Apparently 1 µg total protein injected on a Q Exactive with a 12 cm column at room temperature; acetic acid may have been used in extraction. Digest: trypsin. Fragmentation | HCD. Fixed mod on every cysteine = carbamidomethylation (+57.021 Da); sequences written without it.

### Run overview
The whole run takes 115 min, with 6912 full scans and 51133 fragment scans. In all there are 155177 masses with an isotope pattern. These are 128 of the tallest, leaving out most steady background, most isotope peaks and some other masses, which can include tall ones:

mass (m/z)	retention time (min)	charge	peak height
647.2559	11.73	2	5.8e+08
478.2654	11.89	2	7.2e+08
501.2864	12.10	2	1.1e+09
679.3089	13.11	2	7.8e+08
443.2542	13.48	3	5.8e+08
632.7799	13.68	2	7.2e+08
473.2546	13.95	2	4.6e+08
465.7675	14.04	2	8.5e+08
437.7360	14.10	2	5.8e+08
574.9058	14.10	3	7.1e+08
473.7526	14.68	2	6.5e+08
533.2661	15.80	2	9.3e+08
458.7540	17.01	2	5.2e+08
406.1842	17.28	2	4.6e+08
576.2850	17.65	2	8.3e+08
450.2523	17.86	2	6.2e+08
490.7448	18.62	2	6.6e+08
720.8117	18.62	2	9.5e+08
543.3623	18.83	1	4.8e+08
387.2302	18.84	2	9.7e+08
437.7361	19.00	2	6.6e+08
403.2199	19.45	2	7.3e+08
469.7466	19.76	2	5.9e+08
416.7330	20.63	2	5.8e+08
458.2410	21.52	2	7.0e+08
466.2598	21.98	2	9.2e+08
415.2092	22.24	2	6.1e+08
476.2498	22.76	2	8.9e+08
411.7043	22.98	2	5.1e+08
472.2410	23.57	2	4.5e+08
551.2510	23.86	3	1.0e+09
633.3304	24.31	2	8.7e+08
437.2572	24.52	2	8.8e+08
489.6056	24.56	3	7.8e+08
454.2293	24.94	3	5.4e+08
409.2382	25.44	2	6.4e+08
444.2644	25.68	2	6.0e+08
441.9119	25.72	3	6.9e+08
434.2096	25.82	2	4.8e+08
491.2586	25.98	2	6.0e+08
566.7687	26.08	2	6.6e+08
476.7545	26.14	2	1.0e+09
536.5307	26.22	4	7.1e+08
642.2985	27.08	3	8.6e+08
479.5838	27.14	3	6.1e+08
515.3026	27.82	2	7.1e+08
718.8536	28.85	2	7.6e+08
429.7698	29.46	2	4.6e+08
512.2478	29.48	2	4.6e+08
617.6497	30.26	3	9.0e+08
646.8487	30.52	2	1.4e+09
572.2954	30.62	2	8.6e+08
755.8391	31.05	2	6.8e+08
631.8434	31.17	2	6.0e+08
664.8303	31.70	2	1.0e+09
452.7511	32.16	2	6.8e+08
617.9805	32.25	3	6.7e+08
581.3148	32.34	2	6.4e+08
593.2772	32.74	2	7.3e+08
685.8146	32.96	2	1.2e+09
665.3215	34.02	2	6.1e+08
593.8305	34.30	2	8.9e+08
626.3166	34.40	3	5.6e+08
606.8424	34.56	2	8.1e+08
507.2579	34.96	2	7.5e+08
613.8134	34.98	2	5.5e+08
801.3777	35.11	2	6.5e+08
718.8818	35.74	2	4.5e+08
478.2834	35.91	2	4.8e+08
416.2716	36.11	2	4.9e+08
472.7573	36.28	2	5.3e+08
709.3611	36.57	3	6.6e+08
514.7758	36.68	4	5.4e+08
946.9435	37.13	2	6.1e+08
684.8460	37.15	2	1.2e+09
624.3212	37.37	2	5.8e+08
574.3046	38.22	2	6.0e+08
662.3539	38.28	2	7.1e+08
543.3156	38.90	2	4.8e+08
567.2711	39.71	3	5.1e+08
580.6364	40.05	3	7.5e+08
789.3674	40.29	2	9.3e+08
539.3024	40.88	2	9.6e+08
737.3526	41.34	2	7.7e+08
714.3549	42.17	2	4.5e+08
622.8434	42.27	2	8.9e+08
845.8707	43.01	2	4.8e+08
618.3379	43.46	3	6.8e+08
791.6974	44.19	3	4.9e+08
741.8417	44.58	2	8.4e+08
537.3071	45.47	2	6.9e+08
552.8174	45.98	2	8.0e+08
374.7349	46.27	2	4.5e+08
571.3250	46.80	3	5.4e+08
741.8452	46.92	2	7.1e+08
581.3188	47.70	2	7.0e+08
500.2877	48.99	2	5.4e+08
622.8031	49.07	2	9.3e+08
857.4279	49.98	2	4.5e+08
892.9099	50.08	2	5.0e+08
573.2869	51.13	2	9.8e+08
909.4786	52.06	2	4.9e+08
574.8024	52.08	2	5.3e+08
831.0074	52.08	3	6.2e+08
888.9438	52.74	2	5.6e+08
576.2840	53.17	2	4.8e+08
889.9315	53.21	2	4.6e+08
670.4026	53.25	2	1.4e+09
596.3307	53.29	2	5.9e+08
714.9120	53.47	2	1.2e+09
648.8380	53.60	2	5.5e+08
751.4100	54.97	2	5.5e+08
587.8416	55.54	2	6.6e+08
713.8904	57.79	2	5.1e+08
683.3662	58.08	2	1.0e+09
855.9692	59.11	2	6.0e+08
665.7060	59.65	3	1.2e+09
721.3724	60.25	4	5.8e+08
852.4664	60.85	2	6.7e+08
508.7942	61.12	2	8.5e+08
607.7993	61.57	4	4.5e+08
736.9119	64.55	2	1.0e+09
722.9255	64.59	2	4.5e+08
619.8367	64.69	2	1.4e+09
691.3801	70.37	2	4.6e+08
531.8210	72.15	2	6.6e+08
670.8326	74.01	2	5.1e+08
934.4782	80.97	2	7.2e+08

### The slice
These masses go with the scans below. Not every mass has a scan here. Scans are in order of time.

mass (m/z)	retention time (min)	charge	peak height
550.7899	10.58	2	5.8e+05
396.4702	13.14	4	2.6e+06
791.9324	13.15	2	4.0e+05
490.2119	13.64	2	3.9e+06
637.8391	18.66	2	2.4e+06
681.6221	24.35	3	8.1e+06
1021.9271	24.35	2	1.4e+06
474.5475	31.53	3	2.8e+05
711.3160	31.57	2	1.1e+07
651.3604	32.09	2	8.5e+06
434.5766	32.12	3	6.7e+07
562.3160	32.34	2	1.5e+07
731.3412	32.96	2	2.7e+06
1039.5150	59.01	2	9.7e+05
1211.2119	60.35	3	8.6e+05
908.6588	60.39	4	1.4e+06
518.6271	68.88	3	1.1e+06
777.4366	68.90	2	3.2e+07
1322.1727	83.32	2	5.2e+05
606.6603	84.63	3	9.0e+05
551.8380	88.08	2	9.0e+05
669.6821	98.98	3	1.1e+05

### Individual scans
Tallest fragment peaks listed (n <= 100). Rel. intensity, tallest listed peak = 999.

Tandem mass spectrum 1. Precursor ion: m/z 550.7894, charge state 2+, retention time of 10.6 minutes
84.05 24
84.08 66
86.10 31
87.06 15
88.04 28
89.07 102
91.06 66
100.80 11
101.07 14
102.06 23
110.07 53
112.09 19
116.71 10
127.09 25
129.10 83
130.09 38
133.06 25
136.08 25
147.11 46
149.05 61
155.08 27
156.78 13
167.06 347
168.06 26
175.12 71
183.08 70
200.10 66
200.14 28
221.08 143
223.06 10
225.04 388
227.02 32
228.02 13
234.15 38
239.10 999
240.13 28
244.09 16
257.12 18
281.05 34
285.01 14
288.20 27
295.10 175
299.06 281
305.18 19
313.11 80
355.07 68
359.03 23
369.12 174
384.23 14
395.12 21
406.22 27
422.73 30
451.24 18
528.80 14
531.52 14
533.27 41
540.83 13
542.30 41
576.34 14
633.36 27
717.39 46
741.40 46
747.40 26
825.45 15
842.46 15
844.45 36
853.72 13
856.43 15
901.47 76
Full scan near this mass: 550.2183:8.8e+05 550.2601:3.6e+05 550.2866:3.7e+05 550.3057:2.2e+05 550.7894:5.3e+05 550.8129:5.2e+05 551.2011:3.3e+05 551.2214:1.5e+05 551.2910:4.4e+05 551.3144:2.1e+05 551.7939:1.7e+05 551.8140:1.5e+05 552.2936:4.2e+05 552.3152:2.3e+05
Peptide candidates:
  AQGPNGGLTASK (90%)
Annotation:
y_1-H2O: 129.10
y_10: 901.47
b_2-NH3: 183.08
b_2: 200.10
imm K-NH3: 84.08
y_1: 147.11
y_1-NH3: 130.09
y_2: 234.15
y_9: 844.45
imm L/I: 86.10
y_9 2+: 422.73
y_7: 633.36
y_8: 747.40
imm Q-NH3: 84.05
y_3: 305.18
b_3: 257.12
y_10 2+: 451.24
imm N: 87.06
imm Q: 101.07
y_6: 576.34

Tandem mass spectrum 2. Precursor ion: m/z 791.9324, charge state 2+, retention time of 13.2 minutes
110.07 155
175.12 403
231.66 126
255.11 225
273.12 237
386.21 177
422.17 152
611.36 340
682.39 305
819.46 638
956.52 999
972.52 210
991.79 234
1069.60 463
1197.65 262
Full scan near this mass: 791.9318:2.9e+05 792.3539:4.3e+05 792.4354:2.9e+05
Peptide candidates:
  GSQLQIHHASHLVR (99%)
Annotation:
y_8: 956.52
y_7: 819.46
y_9: 1069.60
y_1: 175.12
y_5: 611.36
y_6: 682.39
y_10: 1197.65
b_3: 273.12
b_3-H2O: 255.11
b_4: 386.21
imm H: 110.07

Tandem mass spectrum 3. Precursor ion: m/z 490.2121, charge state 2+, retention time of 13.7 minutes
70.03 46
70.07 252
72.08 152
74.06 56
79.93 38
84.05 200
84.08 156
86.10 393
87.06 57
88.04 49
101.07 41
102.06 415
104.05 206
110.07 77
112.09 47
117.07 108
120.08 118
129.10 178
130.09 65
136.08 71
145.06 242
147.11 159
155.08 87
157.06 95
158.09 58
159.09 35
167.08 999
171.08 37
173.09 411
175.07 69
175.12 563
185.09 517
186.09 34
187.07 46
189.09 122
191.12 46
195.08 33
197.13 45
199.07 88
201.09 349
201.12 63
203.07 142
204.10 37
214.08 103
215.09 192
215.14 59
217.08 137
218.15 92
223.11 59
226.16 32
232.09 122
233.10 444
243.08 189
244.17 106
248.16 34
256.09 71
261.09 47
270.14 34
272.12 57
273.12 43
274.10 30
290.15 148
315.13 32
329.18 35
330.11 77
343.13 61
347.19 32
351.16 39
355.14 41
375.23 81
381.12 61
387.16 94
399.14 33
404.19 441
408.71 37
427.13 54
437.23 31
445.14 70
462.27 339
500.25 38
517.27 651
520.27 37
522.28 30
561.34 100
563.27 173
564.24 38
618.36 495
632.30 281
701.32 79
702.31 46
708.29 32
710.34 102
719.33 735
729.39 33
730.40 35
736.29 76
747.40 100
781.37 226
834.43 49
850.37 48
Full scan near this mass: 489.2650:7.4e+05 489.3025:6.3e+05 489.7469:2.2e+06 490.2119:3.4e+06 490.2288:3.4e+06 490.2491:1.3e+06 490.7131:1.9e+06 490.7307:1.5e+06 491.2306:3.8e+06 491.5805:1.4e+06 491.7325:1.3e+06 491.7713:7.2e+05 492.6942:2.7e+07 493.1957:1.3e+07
Peptide candidates:
  EMSDLNDR (99%)
Annotation:
y_6: 719.33
y_4: 517.27
y_1: 175.12
a_2: 233.10
y_3: 404.19
a_1: 102.06
imm L/I: 86.10
y_5: 632.30
imm M: 104.05
imm E-H2O: 84.05
b_2-H2O: 243.08
y_2: 290.15
y_3-NH3: 387.16
y_6-H2O: 701.32
b_3-H2O: 330.11
b_4-H2O: 445.14
y_1-NH3: 158.09
imm N: 87.06
imm D: 88.04
y_7: 850.37
b_2: 261.09
imm R-NH3: 112.09
y_2-NH3: 273.12
y_6-H2O 2+: 351.16
y_4-NH3: 500.25

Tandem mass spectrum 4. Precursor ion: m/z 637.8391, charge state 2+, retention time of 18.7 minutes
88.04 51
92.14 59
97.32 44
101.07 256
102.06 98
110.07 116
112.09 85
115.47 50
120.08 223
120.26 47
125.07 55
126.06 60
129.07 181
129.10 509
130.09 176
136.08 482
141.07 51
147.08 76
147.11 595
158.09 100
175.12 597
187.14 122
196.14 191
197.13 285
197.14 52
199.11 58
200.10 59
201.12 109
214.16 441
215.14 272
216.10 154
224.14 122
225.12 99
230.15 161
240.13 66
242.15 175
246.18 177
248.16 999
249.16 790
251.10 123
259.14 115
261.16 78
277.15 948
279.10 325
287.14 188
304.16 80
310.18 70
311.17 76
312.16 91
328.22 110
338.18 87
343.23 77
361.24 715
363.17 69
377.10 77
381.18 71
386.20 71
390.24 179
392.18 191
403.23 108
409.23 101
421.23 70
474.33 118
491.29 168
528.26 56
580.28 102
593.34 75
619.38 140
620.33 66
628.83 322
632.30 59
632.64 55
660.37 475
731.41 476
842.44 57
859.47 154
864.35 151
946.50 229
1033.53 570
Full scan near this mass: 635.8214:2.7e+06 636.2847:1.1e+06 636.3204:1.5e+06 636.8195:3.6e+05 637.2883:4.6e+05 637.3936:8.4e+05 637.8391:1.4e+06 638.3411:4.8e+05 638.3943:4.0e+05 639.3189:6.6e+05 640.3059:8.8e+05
Peptide candidates:
  QLSSQAGTVVER (99%)
Annotation:
y_1: 175.12
y_10: 1033.53
y_7: 731.41
y_6: 660.37
a_2: 214.16
precursor-H2O 2+: 628.83
a_1: 101.07
y_9: 946.50
y_2-NH3: 287.14
b_2: 242.15
y_8: 859.47
b_2-H2O: 224.14
y_3: 403.23
y_1-NH3: 158.09
b_2-NH3: 225.12
imm E: 102.06
b_3-NH3: 312.16
imm R-NH3: 112.09
y_2: 304.16
b_3-H2O: 311.17
y_3-NH3: 386.20
y_8-H2O 2+: 421.23
y_8-NH3: 842.44

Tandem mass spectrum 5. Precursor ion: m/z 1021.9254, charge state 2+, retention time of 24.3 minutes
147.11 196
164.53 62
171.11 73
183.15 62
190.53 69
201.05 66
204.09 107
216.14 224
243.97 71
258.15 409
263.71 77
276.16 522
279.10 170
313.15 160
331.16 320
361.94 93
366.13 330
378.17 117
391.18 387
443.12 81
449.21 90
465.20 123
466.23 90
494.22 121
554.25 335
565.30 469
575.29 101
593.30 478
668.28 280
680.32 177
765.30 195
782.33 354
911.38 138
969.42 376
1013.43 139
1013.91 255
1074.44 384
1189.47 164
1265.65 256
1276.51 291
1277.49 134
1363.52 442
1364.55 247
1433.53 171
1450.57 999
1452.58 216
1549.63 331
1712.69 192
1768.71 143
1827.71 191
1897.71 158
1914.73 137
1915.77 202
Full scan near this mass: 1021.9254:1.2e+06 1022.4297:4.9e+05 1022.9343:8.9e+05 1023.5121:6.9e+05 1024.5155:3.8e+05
Peptide candidates:
  KSDYVSSSDYENNYDEK (99%)
Annotation:
y_12: 1450.57
y_2: 276.16
b_5: 593.30
a_5: 565.30
y_11: 1363.52
y_2-H2O: 258.15
y_3: 391.18
y_8: 1074.44
b_9: 969.42
y_6: 782.33
y_4: 554.25
y_13: 1549.63
int SDY: 366.13
b_3: 331.16
y_10: 1276.51
y_5: 668.28
b_2: 216.14
y_1: 147.11
y_6-NH3: 765.30
y_14: 1712.69
y_15: 1827.71
b_6: 680.32
y_12-NH3: 1433.53
int DY: 279.10
y_9: 1189.47
b_3-H2O: 313.15
y_16-NH3: 1897.71
precursor-NH3 2+: 1013.43
y_7: 911.38
y_16: 1914.73
int SDYV: 465.20
b_4: 494.22
int DYV: 378.17
b_5-H2O: 575.29
a_4: 466.23

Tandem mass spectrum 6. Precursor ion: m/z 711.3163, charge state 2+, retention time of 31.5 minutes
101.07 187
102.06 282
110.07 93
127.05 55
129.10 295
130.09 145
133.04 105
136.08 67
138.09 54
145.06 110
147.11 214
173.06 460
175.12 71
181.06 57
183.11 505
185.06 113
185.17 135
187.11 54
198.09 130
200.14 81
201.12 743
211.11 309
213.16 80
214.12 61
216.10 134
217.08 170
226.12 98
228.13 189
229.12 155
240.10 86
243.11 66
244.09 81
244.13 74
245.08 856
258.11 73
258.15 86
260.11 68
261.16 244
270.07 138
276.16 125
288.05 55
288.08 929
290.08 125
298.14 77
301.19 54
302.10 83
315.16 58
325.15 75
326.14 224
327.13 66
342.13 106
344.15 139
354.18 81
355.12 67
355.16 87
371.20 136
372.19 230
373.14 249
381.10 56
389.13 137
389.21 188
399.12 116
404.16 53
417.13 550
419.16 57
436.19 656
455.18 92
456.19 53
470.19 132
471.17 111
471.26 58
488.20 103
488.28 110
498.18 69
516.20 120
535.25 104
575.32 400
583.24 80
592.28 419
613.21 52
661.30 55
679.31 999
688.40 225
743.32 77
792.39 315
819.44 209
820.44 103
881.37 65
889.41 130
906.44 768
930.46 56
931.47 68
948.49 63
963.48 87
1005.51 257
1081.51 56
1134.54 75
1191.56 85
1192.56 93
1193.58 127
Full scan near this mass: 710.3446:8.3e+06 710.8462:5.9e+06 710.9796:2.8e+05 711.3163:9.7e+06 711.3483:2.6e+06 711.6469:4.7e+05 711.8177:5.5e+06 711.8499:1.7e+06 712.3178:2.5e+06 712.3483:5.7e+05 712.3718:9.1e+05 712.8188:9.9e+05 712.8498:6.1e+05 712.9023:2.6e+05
Peptide candidates:
  DGDEVNLSGVCEK (99%)
Annotation:
y_6: 679.31
b_3: 288.08
int DE: 245.08
y_8: 906.44
int LS: 201.12
y_3: 436.19
b_4: 417.13
int LS-H2O: 183.11
b_2: 173.06
y_5: 592.28
y_7: 792.39
int EV-H2O: 211.11
y_1-H2O: 129.10
imm E: 102.06
y_9: 1005.51
int NLSG: 372.19
int DEV-H2O: 326.14
y_1: 147.11
int NL: 228.13
int DE-CO: 217.08
int EV: 229.12
y_1-NH3: 130.09
int DEV: 344.15
b_3-H2O: 270.07
a_4: 389.13
y_8-NH3: 889.41
int CE: 290.08
y_2: 276.16
b_5: 516.20
b_4-H2O: 399.12
a_2: 145.06
imm C(cam): 133.04
y_4: 535.25
a_5: 488.20
int SGV-H2O: 226.12
y_2-H2O: 258.15
int GDE: 302.10
int NL-CO: 200.14
b_7: 743.32
y_10: 1134.54
int SGV: 244.13
b_5-H2O: 498.18
int VC: 260.11
int VN: 214.12
int NLS: 315.16
y_3-NH3: 419.16
y_6-H2O: 661.30
int SGVC: 404.16
b_6-NH3: 613.21

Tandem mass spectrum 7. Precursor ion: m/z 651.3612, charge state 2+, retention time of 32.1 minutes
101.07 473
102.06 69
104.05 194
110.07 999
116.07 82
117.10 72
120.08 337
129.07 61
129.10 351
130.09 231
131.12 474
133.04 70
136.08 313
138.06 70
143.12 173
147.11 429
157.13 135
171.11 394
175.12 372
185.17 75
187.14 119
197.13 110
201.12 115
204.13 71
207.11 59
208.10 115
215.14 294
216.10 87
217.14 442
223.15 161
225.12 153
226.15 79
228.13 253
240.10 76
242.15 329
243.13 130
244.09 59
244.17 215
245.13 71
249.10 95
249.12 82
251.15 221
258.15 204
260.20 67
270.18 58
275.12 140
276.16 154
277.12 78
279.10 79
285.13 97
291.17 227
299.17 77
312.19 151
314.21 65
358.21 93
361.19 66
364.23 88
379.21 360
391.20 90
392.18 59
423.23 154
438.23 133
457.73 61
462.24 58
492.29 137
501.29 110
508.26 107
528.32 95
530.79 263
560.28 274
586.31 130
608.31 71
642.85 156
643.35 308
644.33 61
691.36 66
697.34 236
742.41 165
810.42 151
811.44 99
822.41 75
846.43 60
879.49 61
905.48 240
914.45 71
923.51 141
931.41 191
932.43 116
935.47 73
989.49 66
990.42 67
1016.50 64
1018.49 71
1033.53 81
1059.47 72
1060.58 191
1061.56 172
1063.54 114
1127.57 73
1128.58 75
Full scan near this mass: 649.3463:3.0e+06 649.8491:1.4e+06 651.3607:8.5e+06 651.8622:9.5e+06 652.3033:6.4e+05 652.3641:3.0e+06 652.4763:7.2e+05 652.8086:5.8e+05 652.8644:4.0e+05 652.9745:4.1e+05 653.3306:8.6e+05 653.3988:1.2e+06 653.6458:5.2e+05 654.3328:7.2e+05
Peptide candidates:
  IQHLIHHFEK (99%)
Annotation:
imm H: 110.07
imm Q: 101.07
y_1: 147.11
b_3: 379.21
y_1-H2O: 129.10
imm F: 120.08
b_2: 242.15
y_4: 560.28
y_8 2+: 530.79
y_5: 697.34
y_1-NH3: 130.09
y_2-H2O: 258.15
y_8: 1060.58
precursor-NH3 2+: 642.85
y_2: 276.16
y_3: 423.23
b_2-NH3: 225.12
y_6: 810.42
y_7: 923.51
b_4: 492.29
y_9-NH3 2+: 586.31
int HLIH: 501.29
int HLI: 364.23
imm E: 102.06
b_3-H2O: 361.19
b_7: 879.49

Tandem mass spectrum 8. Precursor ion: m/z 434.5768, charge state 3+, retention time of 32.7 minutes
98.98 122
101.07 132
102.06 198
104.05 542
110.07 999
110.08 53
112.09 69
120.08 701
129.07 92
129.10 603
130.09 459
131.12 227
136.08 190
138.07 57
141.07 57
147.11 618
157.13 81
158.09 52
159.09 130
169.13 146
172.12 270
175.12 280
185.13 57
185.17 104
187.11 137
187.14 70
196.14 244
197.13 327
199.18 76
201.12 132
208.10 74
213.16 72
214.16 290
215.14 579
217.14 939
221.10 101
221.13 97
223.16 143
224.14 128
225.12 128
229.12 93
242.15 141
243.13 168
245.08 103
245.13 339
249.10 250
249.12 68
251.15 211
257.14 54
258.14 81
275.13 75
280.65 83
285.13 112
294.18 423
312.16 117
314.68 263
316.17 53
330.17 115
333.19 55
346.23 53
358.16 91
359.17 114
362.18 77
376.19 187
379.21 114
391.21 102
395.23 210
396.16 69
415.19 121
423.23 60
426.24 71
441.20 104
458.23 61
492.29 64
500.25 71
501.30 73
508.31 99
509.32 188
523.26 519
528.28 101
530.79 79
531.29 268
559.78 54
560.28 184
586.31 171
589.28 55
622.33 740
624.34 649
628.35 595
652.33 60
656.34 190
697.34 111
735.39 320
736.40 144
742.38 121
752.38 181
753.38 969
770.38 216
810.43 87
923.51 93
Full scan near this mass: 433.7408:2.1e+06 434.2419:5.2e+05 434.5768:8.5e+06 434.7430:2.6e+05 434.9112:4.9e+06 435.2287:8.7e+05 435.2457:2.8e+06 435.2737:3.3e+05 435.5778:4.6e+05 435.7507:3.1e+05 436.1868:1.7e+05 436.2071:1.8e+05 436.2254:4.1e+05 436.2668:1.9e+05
Same neutral mass as scan 7, at another charge. Recurring here: that scan's b_3, b_4, y_1, y_4, y_5, y_6, y_7 and y_8 2+.
Peptide candidates:
  IQHLIHHFEK (99%)
Annotation:
imm H: 110.07
imm F: 120.08
y_1: 147.11
y_1-H2O: 129.10
y_1-NH3: 130.09
a_2: 214.16
imm E: 102.06
y_4: 560.28
y_9-NH3 2+: 586.31
b_2: 242.15
imm Q: 101.07
b_2-NH3: 225.12
b_2-H2O: 224.14
b_3: 379.21
y_5: 697.34
y_7: 923.51
y_6: 810.43
y_4 2+: 280.65
y_2-H2O: 258.14
y_8 2+: 530.79
b_3-NH3: 362.18
b_4: 492.29

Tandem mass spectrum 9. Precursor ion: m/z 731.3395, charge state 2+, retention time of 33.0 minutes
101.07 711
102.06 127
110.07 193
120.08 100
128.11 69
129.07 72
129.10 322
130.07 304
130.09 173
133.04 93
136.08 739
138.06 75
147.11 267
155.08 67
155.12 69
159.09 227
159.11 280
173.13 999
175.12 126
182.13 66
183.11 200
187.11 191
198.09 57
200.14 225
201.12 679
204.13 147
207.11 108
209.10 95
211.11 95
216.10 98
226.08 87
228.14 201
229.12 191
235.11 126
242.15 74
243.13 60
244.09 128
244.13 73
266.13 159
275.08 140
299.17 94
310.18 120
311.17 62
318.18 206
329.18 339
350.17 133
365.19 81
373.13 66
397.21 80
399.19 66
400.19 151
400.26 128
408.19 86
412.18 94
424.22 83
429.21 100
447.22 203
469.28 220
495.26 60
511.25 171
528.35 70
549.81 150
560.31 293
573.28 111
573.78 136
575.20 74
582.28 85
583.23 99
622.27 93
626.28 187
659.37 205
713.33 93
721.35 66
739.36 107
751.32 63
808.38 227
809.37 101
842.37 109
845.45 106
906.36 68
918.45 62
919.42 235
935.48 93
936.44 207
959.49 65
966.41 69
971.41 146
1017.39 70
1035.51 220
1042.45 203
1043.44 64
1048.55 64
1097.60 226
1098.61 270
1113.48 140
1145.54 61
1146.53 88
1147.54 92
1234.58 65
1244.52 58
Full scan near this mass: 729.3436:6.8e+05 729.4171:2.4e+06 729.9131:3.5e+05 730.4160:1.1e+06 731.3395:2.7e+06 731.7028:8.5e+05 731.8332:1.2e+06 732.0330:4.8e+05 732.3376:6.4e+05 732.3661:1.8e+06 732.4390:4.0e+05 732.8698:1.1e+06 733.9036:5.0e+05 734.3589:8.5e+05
Peptide candidates:
  VENCNWVIENGK (90%)
Annotation:
a_2: 201.12
y_1-H2O: 129.10
y_5: 560.31
y_1: 147.11
imm W: 159.09
y_3: 318.18
y_6: 659.37
y_4: 447.22
y_2-NH3: 187.11
b_2: 229.12
y_1-NH3: 130.09
y_2: 204.13
imm E: 102.06
y_7: 845.45
y_4-H2O: 429.21
b_2-H2O: 211.11
imm C(cam): 133.04
int NCNW: 575.20
y_8: 959.49
Apparently also in the isolation window: SVYAAEEMSAGGYK, 2+, precursor 731.83. Ions: y_2 310.18, b_3 350.17, y_4 424.22, y_5 495.26, y_7 713.33, y_8 842.37, y_9 971.41, y_10 1042.45

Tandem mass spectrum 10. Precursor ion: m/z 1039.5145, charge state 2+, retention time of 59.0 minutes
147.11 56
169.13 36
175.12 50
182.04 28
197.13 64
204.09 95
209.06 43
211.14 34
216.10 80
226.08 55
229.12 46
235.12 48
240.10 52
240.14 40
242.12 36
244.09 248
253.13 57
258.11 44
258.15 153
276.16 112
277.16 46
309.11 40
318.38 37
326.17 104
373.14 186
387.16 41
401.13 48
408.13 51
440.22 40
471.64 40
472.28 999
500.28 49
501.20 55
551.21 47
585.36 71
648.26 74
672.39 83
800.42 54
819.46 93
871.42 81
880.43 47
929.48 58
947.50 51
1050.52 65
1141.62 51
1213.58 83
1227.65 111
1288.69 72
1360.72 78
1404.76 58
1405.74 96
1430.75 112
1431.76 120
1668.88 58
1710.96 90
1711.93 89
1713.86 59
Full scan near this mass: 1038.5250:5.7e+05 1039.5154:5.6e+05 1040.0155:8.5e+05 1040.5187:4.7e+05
Peptide candidates:
  NEEQFAANNLQFSIPVEK (99%)
Annotation:
y_4: 472.28
b_2: 244.09
b_3: 373.14
y_2-H2O: 258.15
y_13 13C: 1431.76
y_13: 1430.75
y_2: 276.16
int PVE: 326.17
y_7: 819.46
y_6: 672.39
a_2: 216.10
b_5: 648.26
y_11: 1288.69
y_5: 585.36
int PV: 197.13
y_1: 147.11
b_2-H2O: 226.08
b_4: 501.20
int EQ-H2O: 240.10
y_8: 947.50
int VE: 229.12
int EQ: 258.11
int PV-CO: 169.13
int IP: 211.14

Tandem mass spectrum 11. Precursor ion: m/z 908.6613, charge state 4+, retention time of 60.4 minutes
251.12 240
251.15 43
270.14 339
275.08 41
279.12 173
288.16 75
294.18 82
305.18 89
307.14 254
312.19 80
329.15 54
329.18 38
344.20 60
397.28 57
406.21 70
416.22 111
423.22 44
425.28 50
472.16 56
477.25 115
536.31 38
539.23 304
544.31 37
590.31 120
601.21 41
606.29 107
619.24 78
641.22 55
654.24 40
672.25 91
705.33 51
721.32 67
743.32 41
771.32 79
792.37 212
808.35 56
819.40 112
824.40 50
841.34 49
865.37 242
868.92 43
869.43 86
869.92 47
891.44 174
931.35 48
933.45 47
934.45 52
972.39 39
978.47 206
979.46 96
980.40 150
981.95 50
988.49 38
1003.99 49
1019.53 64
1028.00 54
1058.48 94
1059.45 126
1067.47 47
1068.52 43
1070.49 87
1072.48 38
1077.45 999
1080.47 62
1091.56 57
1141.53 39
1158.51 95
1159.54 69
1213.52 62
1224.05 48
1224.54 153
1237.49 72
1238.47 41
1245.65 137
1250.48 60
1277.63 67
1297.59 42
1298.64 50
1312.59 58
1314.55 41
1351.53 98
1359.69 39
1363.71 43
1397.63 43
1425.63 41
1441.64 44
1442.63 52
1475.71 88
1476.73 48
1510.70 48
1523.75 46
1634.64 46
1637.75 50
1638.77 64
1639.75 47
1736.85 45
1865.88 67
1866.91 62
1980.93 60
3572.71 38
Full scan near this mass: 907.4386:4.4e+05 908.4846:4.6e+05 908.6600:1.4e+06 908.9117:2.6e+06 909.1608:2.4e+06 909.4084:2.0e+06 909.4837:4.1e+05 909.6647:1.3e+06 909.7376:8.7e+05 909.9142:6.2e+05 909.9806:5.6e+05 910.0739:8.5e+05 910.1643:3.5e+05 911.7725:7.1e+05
Peptide candidates:
  STVQPTLICLTAQHLCDNVENCPDGSDEAVCK (90%)
Annotation:
y_10: 1077.45
b_3-H2O: 270.14
y_10 2+: 539.23
y_2: 307.14
y_8: 865.37
y_9: 980.40
y_10-H2O: 1059.45
y_4: 477.25
b_4: 416.22
y_5: 606.29
y_12: 1351.53
int PTL-H2O: 294.18
int PTL: 312.19
y_11 2+: 619.24
b_3: 288.16
y_11: 1237.49
y_3: 406.21
y_6: 721.32
y_7: 808.35
int DNV: 329.15
int PTLI: 425.28
int PDGSDE: 601.21
int TVQ: 329.18

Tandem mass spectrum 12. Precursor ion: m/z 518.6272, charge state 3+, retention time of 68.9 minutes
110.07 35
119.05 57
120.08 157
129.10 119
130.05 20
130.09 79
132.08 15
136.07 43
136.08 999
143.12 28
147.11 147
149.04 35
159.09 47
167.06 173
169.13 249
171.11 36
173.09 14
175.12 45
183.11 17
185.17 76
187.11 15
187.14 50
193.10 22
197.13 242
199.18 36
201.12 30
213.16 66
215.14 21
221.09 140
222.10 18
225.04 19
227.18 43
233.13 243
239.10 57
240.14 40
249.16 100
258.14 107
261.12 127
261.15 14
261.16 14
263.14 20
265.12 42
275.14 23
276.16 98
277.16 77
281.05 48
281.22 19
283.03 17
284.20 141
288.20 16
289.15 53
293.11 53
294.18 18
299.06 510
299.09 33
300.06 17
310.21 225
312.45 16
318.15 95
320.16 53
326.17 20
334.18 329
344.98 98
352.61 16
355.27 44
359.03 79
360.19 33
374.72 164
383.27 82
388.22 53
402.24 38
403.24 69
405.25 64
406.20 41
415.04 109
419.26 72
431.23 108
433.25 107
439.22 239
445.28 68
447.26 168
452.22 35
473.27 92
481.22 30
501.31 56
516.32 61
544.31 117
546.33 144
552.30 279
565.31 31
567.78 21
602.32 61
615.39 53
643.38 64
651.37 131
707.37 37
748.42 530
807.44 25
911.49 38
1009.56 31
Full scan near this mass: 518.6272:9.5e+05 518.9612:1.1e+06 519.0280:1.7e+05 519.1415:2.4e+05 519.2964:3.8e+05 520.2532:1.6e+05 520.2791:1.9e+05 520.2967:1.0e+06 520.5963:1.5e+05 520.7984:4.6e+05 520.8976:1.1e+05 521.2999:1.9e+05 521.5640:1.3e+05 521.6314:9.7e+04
Peptide candidates:
  YGLLVPYPVLYEK (99%)
Annotation:
imm Y: 136.08
y_6: 748.42
b_3: 334.18
y_4: 552.30
y_3: 439.22
int LVP: 310.21
b_4: 447.26
y_6 2+: 374.72
y_1: 147.11
b_5: 546.33
int GLL: 284.20
b_2: 221.09
y_5: 651.37
y_1-H2O: 129.10
y_2-H2O: 258.14
y_2: 276.16
int LVPY: 473.27
int GLLV: 383.27
y_1-NH3: 130.09
a_4: 419.26
b_6: 643.38
a_6: 615.39
int LYE: 406.20
y_7: 911.49
int VPY: 360.19
a_2: 193.10

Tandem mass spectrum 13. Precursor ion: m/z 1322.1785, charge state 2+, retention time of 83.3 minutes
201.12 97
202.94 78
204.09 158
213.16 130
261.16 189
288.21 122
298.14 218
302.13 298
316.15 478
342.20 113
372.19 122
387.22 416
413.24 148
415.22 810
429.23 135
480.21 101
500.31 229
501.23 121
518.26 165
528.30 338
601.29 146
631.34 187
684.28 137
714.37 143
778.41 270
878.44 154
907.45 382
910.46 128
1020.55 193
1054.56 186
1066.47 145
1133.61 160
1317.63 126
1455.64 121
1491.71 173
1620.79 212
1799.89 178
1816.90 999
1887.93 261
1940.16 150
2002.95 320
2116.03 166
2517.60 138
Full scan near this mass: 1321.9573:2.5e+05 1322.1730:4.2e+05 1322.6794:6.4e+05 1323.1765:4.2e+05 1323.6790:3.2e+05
Peptide candidates:
  LSDVIIDAPVENEDIIEFLQENK (99%)
Annotation:
y_15: 1816.90
b_4: 415.22
b_3: 316.15
a_4: 387.22
y_7: 907.45
b_5: 528.30
y_17: 2002.95
int SDV: 302.13
y_6: 778.41
y_16: 1887.93
a_5: 500.31
b_3-H2O: 298.14
y_13: 1620.79
y_8: 1020.55
y_2: 261.16
y_5: 631.34
y_15-NH3: 1799.89
y_18: 2116.03
y_4: 518.26
y_9: 1133.61
int IIDA: 413.24
int PVENED: 684.28
int VI: 213.16
y_3-H2O: 372.19
y_4-NH3: 501.23
int IID: 342.20
b_2: 201.12

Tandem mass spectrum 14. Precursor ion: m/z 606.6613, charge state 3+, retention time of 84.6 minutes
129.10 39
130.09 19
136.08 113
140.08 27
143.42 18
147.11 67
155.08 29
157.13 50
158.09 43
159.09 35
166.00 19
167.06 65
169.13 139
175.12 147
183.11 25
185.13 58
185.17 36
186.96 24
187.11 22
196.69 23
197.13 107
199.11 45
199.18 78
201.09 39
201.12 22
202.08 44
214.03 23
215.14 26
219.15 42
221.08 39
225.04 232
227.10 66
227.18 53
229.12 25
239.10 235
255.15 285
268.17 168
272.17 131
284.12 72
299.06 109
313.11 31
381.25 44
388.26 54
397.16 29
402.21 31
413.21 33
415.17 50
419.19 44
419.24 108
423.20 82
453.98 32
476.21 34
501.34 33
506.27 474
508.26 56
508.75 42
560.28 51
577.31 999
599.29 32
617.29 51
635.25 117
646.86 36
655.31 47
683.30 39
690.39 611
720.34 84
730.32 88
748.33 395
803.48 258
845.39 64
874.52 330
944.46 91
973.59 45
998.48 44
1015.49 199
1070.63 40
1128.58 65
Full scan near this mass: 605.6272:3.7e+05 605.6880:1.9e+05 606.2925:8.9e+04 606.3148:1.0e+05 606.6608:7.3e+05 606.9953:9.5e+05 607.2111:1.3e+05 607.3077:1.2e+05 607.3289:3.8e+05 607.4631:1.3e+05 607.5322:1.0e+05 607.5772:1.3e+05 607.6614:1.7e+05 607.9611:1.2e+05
Peptide candidates:
  MGPEGYLPVALIASFPR (99%)
Annotation:
y_5: 577.31
y_6: 690.39
y_4: 506.27
b_7: 748.33
y_8: 874.52
y_2-NH3: 255.15
y_7: 803.48
b_10: 1015.49
int PVA: 268.17
y_1: 175.12
int PV-CO: 169.13
y_2: 272.17
b_6: 635.25
imm Y: 136.08
y_3: 419.24
int PV: 197.13
b_9: 944.46
b_7-H2O: 730.32
a_7: 720.34
int LI-CO: 199.18
int GPE: 284.12
int PE: 227.10
b_11: 1128.58
b_8: 845.39
int AL: 185.13
int LI: 227.18
int PEGYL: 560.28
int AL-CO: 157.13
b_4: 415.17
int PE-CO: 199.11
y_9: 973.59
int LPVA: 381.25
y_1-NH3: 158.09
y_10: 1070.63
y_3-NH3: 402.21
b_4-H2O: 397.16
int GP: 155.08

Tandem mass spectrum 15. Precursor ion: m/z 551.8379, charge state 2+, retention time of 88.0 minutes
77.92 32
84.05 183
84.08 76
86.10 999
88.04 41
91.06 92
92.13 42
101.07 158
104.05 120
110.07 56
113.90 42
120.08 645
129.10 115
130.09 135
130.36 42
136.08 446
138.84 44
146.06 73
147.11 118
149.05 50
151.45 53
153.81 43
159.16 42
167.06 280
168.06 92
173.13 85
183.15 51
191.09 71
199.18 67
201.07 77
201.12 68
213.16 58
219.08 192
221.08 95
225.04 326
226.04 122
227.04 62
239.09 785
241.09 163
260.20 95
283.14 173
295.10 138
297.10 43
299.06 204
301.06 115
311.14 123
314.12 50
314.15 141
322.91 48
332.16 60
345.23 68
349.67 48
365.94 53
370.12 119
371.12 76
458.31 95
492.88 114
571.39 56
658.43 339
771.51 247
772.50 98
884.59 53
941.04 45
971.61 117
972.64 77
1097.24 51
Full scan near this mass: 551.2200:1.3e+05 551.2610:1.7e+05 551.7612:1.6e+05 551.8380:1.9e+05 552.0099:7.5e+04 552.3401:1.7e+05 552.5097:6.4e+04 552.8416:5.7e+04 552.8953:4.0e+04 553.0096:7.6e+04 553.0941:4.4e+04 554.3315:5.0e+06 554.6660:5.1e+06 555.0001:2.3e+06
Peptide candidates:
  MSILSLLLGR (99%)
Annotation:
imm L/I: 86.10
y_6: 658.43
y_7: 771.51
b_2: 219.08
b_3-H2O: 314.15
imm M: 104.05
y_9: 971.61
y_4: 458.31
b_2-H2O: 201.07
a_2: 191.09
y_3: 345.23
b_3: 332.16
y_5: 571.39
y_8: 884.59

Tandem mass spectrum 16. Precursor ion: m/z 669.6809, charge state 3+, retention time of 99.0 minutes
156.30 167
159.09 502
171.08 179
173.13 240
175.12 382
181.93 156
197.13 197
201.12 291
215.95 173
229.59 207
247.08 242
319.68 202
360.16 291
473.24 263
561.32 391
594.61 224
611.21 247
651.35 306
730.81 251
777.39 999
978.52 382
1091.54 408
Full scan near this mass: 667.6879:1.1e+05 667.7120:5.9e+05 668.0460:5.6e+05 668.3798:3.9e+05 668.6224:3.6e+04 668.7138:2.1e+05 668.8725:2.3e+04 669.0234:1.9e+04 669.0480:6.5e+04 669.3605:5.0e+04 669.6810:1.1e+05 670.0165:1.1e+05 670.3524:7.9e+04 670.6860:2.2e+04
Peptide candidates:
  LSSLESLWNSLSECLLR (90%)
Annotation:
y_6: 777.39
imm W: 159.09
y_9: 1091.54
y_4: 561.32
y_1: 175.12
b_2: 201.12
a_2: 173.13

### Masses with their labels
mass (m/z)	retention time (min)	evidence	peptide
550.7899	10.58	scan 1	AQGPNGGLTASK
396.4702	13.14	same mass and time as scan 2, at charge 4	GSQLQIHHASHLVR
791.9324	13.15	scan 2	GSQLQIHHASHLVR
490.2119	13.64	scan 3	EMSDLNDR
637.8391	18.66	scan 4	QLSSQAGTVVER
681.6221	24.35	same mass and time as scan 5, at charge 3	KSDYVSSSDYENNYDEK
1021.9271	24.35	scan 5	KSDYVSSSDYENNYDEK
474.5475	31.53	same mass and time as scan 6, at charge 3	DGDEVNLSGVCEK
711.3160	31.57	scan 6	DGDEVNLSGVCEK
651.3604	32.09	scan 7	IQHLIHHFEK
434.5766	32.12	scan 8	IQHLIHHFEK
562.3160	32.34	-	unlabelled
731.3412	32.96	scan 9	VENCNWVIENGK
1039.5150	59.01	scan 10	NEEQFAANNLQFSIPVEK
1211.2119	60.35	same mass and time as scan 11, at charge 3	STVQPTLICLTAQHLCDNVENCPDGSDEAVCK
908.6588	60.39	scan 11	STVQPTLICLTAQHLCDNVENCPDGSDEAVCK
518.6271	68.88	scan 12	YGLLVPYPVLYEK
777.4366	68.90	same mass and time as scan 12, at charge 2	YGLLVPYPVLYEK
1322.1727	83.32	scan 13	LSDVIIDAPVENEDIIEFLQENK
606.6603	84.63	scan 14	MGPEGYLPVALIASFPR
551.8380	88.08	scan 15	MSILSLLLGR
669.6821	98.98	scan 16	LSSLESLWNSLSECLLR